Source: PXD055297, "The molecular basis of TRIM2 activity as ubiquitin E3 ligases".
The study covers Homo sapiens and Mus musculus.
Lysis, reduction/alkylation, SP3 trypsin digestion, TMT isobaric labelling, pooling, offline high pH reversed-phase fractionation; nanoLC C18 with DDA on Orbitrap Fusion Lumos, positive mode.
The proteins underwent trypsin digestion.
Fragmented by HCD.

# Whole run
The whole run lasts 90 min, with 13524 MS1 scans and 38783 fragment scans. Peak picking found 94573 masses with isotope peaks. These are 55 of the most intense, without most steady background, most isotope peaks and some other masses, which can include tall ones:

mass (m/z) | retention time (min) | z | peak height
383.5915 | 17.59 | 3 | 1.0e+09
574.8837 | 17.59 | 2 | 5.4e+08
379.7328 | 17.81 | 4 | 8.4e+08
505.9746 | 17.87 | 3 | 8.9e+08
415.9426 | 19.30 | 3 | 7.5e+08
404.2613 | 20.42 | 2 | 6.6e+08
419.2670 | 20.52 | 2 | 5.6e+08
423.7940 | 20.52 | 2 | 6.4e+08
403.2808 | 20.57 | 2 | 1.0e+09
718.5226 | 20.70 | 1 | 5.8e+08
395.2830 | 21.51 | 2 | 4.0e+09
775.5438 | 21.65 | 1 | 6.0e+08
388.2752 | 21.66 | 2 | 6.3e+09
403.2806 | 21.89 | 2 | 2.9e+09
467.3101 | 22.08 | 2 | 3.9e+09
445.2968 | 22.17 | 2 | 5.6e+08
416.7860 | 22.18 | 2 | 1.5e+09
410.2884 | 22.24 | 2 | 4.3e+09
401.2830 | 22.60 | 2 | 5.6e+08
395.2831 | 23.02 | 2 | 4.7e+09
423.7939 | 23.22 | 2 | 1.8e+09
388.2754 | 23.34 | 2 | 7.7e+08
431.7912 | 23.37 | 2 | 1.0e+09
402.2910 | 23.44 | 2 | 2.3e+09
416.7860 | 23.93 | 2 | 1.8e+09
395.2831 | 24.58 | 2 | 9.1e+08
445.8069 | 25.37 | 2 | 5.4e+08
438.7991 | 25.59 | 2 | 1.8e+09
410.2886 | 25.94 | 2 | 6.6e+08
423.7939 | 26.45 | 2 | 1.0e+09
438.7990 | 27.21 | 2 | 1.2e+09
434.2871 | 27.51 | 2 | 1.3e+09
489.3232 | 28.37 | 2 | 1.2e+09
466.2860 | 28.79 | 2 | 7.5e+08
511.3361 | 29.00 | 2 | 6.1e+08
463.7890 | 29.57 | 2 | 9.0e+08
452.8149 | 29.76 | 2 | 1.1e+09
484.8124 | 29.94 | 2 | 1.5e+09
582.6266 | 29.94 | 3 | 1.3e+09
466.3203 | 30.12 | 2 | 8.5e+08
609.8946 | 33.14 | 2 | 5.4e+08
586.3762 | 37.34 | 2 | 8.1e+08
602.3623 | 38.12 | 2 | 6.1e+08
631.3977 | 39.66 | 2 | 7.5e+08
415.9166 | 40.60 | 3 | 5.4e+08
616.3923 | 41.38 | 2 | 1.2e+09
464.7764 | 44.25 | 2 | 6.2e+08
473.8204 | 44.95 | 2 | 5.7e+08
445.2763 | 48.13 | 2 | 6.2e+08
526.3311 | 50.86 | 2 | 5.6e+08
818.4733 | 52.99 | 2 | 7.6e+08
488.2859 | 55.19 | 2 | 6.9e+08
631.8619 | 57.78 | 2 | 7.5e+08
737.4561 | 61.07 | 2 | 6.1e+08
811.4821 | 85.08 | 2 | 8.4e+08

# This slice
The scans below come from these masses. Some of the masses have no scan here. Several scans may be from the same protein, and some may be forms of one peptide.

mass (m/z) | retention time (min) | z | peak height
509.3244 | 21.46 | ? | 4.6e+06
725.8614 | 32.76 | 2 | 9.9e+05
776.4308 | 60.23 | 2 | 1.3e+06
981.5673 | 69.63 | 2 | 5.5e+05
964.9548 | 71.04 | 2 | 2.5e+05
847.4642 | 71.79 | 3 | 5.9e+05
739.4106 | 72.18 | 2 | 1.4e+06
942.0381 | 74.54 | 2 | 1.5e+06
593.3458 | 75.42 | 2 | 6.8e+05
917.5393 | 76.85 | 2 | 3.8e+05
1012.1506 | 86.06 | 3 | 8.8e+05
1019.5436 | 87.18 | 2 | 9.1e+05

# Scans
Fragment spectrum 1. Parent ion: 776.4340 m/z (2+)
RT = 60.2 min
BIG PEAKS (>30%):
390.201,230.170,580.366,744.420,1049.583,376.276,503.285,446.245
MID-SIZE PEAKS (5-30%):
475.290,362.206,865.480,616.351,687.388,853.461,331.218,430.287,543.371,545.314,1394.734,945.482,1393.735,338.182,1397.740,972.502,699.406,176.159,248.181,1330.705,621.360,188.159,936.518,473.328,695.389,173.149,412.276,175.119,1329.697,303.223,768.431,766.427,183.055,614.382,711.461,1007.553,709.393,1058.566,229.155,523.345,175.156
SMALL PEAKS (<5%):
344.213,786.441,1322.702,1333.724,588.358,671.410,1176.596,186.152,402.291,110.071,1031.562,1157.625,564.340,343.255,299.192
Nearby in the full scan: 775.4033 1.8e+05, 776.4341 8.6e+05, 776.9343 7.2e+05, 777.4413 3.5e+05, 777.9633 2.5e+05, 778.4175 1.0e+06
Peak annotations:
mz,ion
230.170,cleaved tag
303.223,a(1)
331.218,b(1)
376.276,y(1)
446.245,b(2)
545.314,b(3)
564.340,y(3)
588.358,a(4)
616.351,b(4)
621.360,y(4)
687.388,b(5)
766.427,b(6)-H2O
768.431,y(5)
865.480,y(6)
936.518,y(7)
1007.553,y(8)
1176.596,b(10)
Best match: [TMT6plex]-TDVAAPFGGMK[TMT6plex], 0.99

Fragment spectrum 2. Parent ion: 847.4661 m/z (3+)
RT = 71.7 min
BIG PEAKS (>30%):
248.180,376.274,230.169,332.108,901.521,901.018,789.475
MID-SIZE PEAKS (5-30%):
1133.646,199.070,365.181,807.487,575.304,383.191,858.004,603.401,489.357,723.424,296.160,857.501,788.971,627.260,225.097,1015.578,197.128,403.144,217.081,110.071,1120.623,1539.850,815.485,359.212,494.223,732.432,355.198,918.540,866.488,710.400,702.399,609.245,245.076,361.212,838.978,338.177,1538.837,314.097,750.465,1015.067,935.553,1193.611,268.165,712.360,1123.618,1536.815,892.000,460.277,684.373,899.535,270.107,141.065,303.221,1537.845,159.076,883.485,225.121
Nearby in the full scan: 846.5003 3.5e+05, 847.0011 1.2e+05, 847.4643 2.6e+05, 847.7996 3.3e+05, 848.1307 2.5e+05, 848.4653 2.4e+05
Peak annotations: -
Best match: no peptide assigned

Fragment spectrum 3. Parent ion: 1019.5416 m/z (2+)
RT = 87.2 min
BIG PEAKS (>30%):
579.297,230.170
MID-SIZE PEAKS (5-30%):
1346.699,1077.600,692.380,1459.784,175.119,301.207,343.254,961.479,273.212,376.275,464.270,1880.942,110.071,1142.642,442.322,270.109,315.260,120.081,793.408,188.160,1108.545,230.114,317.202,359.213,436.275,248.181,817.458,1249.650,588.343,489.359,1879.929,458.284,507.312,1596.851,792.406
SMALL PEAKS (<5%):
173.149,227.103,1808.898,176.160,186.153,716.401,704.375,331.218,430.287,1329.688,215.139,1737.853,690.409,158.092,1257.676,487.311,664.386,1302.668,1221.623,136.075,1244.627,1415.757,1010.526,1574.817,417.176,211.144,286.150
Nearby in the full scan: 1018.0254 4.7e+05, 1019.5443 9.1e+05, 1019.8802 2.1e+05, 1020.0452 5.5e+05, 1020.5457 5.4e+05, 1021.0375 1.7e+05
Peak annotations:
mz,ion
120.081,immonium F
136.075,immonium Y
158.092,y(1)-NH3
175.119,y(1)
211.144,internal LP
215.139,internal LT
230.114,internal TQ
230.170,cleaved tag
270.109,internal PGD
273.212,a(1)
286.150,y(2)-NH3
301.207,b(1)
417.176,internal PGDF
436.275,a(2)
464.270,b(2)
579.297,b(3)
588.343,y(5)
664.386,a(4)
692.380,b(4)
716.401,y(6)
817.458,y(7)
961.479,b(7)
1010.526,prec-H2O^2
1077.600,y(9)
1108.545,b(8)
1221.623,b(9)
1249.650,y(11)
1329.688,y(12)-NH3
1346.699,y(12)
1459.784,y(13)
1574.817,y(14)
Best match: [TMT6plex]-AYDLPGDFLTQALTQR, 0.99

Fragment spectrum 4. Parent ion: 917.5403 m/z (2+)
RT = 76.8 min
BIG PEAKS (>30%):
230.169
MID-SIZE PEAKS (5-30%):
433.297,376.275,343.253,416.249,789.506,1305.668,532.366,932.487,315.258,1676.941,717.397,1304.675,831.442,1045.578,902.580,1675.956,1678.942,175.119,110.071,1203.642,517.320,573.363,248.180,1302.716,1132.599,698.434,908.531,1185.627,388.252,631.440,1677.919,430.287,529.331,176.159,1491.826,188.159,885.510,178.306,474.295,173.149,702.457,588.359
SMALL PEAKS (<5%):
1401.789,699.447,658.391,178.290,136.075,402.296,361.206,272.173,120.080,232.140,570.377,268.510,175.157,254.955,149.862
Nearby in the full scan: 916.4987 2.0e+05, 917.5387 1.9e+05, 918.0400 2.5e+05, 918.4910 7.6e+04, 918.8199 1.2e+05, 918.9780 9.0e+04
Peak annotations:
mz,ion
230.169,cleaved tag
315.258,a(1)
343.253,b(1)
376.275,y(1)
402.296,a(2)
430.287,b(2)
433.297,y(2)
517.320,b(3)
532.366,y(3)
588.359,b(4)
631.440,y(4)
717.397,b(5)
789.506,y(6)
831.442,b(6)
902.580,y(7)
908.531,prec-H2O^2
932.487,b(7)
1045.578,b(8)
1132.599,b(9)
1185.627,b(10)-H2O
1203.642,b(10)
1302.716,b(11)
1401.789,b(12)
1491.826,y(13)
Best match: [TMT6plex]-ISSAENTISAVVGK[TMT6plex], 0.99

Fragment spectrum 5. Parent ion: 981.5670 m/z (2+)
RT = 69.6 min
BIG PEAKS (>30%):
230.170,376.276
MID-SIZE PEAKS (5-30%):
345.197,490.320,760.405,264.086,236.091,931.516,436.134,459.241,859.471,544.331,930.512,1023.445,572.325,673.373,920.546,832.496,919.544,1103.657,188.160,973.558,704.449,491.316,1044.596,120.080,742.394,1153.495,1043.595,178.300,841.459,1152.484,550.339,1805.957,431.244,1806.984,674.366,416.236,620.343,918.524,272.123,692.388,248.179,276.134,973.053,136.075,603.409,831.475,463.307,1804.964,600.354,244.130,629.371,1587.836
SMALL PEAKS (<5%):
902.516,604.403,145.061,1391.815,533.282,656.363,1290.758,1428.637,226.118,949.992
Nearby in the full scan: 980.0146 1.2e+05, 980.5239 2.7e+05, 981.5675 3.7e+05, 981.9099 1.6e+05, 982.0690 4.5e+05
Peak annotations:
mz,ion
230.170,cleaved tag
345.197,b(1)
376.276,y(1)
431.244,a(2)
459.241,b(2)
490.320,y(2)
544.331,a(3)
572.325,b(3)
603.409,y(3)
673.373,b(4)
704.449,y(4)
742.394,b(5)-H2O
760.405,b(5)
831.475,a(6)
841.459,b(6)-H2O
859.471,b(6)
902.516,y(6)-NH3
919.544,y(6)
920.546,y(6) isotope
930.512,b(7)
931.516,b(7) isotope
973.053,prec-NH3^2
973.558,prec-NH3^2 isotope
1043.595,b(8)
1044.596,b(8) isotope
1103.657,y(8)
Best match: [TMT6plex]-DNLTSVALSQTLNK[TMT6plex], 0.99

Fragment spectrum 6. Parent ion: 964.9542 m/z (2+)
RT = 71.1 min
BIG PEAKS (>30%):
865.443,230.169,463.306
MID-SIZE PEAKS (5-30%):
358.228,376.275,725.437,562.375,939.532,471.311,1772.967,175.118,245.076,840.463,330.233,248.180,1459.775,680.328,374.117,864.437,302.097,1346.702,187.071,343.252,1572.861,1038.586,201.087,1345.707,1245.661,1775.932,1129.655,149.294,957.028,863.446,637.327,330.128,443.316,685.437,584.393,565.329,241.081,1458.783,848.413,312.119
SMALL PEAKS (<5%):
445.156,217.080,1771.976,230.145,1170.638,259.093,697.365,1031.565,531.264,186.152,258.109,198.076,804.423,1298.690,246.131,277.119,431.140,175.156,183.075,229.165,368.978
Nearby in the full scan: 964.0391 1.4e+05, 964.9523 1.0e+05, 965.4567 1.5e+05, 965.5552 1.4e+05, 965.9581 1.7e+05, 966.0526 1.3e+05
Peak annotations:
mz,ion
187.071,b(2)
230.169,cleaved tag
302.097,b(3)
312.119,internal EEA-H2O
330.128,internal EEA
374.117,internal EDE
376.275,y(1)
431.140,b(4)
445.156,internal DEEA
463.306,y(2)
562.375,y(3)
725.437,y(4)
840.463,y(5)
939.532,y(6)
1298.690,y(9)
Best match: GEDEEAEMVVDYVSK[TMT6plex], 0.99

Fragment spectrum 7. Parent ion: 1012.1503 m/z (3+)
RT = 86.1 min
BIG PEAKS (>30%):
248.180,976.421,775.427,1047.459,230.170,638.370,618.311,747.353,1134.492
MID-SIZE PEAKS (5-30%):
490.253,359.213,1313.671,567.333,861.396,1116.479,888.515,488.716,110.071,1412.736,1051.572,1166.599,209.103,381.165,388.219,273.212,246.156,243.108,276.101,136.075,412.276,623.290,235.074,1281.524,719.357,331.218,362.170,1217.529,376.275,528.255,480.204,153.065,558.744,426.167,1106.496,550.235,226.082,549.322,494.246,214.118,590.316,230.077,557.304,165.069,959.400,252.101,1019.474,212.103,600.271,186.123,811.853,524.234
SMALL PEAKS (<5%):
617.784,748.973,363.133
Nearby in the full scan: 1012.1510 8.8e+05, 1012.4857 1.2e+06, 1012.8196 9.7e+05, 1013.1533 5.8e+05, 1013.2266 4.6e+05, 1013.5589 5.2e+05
Peak annotations: -
Best match: no confident match

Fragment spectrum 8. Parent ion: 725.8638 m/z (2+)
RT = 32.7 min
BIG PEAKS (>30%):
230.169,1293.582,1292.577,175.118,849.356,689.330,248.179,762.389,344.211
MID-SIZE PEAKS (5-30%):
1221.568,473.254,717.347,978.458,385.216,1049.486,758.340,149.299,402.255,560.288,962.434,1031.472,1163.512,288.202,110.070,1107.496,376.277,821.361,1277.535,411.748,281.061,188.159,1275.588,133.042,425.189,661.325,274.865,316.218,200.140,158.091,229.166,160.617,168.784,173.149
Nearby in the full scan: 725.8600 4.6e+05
Peak annotations:
mz,ion
133.042,immonium C(cam)
158.091,y(1)-NH3
175.118,y(1)
230.169,cleaved tag
288.202,y(2)
316.218,a(1)
344.211,b(1)
385.216,y(3)-NH3
473.254,b(2)
560.288,b(3)
689.330,b(4)
717.347,prec-NH3^2
762.389,y(6)
821.361,a(5)
849.356,b(5)
962.434,b(6)
978.458,y(8)
1031.472,b(7)-H2O
1107.496,y(9)
1163.512,b(8)
Best match: [TMT6plex]-NESEC[Carbamidomethyl]LSNIR, 0.99

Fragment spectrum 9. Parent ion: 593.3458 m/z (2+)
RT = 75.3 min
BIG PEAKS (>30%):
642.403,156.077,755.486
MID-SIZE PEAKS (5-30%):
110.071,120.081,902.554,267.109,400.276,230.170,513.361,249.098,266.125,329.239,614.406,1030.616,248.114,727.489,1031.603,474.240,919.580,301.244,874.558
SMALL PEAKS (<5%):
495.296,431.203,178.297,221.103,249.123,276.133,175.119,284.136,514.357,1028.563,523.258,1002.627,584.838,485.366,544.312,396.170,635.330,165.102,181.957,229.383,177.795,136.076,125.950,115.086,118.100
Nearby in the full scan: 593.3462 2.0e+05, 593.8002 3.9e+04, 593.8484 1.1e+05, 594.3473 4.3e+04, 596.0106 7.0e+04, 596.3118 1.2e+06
Peak annotations:
mz,ion
110.071,immonium H
120.081,immonium F
156.077,y(1)
230.170,cleaved tag
266.125,y(2)-H2O
267.109,y(2)-NH3
276.133,internal FQ
284.136,y(2)
301.244,a(1)
329.239,b(1)
400.276,b(2)
431.203,y(3)
485.366,a(3)
513.361,b(3)
584.838,prec-NH3^2
614.406,a(4)
642.403,b(4)
727.489,a(5)
755.486,b(5)
874.558,a(6)
902.554,b(6)
1030.616,b(7)
Best match: [TMT6plex]-VALEIFQH, 0.99

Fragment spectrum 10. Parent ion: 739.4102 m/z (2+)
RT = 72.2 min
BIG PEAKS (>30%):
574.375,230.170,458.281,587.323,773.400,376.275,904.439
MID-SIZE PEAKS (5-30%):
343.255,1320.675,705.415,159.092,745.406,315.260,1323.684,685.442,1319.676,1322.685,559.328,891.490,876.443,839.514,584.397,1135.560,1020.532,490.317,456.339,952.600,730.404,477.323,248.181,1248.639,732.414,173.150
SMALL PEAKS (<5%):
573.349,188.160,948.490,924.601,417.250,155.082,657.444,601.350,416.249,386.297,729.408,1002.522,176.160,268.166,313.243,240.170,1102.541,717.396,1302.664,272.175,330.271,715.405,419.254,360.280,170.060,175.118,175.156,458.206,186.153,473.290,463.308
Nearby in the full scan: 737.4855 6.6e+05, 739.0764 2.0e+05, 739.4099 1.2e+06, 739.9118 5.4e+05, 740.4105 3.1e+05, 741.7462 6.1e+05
Peak annotations:
mz,ion
159.092,immonium W
230.170,cleaved tag
315.260,a(1)
343.255,b(1)
376.275,y(1)
458.281,b(2)
477.323,y(2)
559.328,a(3)
574.375,y(3)
587.323,b(3)
705.415,y(4)
730.404,prec-H2O^2
745.406,a(4)
773.400,b(4)
876.443,a(5)
891.490,y(5)
904.439,b(5)
1002.522,y(6)-H2O
1020.532,y(6)
1102.541,b(7)
1135.560,y(7)
Best match: [TMT6plex]-LDEWMPTK[TMT6plex], 0.99

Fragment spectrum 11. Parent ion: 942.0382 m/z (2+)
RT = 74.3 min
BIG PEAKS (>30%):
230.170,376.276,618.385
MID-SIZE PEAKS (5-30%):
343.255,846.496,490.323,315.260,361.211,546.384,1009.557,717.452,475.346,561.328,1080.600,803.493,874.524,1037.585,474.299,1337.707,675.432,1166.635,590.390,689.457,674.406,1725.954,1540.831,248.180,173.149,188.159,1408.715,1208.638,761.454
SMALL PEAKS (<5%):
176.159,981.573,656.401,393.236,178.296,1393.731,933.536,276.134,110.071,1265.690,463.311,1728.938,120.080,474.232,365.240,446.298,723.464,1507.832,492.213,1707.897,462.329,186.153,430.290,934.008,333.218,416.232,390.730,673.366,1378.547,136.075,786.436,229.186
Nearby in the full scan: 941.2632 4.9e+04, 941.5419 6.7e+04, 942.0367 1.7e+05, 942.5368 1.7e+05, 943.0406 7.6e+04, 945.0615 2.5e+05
Peak annotations:
mz,ion
120.080,immonium F
136.075,immonium Y
230.170,cleaved tag
276.134,internal FQ
315.260,a(1)
343.255,b(1)
376.276,y(1)
462.329,a(2)
475.346,y(2)
490.323,b(2)
492.213,internal EYAQ
546.384,y(3)
590.390,a(3)
618.385,b(3)
675.432,y(4)
689.457,a(4)
717.452,b(4)
803.493,y(5)
846.496,b(5)
874.524,y(6)
933.536,prec-NH3^2
1009.557,b(6)
1037.585,y(7)
1080.600,b(7)
1166.635,y(8)
1208.638,b(8)
1265.690,y(9)
1337.707,b(9)
1408.715,b(10)
1540.831,y(11)
Best match: [TMT6plex]-LFQVEYAQEAVK[TMT6plex], 0.99

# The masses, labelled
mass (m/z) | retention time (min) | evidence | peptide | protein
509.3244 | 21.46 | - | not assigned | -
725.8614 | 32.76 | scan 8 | [TMT6plex]-NESEC[Carbamidomethyl]LSNIR | Arhgef7
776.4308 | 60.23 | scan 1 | [TMT6plex]-TDVAAPFGGMK[TMT6plex] | Aldh1l2
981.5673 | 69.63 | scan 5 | [TMT6plex]-DNLTSVALSQTLNK[TMT6plex] | Wdr19
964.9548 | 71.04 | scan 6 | GEDEEAEMVVDYVSK[TMT6plex] | Aldh1l2
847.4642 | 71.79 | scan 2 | not assigned | -
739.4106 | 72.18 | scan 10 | [TMT6plex]-LDEWMPTK[TMT6plex] | Mrpl39
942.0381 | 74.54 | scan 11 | [TMT6plex]-LFQVEYAQEAVK[TMT6plex] | Psma7 (or a close relative)
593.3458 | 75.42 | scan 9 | [TMT6plex]-VALEIFQH | Mrpl39
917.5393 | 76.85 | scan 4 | [TMT6plex]-ISSAENTISAVVGK[TMT6plex] | Wdr19
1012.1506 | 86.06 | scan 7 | not assigned | -
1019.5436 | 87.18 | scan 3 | [TMT6plex]-AYDLPGDFLTQALTQR | Ufl1

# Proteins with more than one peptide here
- Scans 1 and 6: 2 peptides of Mitochondrial 10-formyltetrahydrofolate dehydrogenase (Aldh1l2, Q8K009). These scans cover residues 418-432 and 887-897 of its 923 residues.
- Scans 4 and 5: 2 peptides of WD repeat-containing protein 19 (Wdr19, Q3UGF1). These scans cover residues 195-208 and 276-289 of its 1341 residues.
- Scans 9 and 10: 2 peptides of Large ribosomal subunit protein mL39 (Mrpl39, Q9JKF7). These scans cover residues 186-193 and 222-229 of its 336 residues.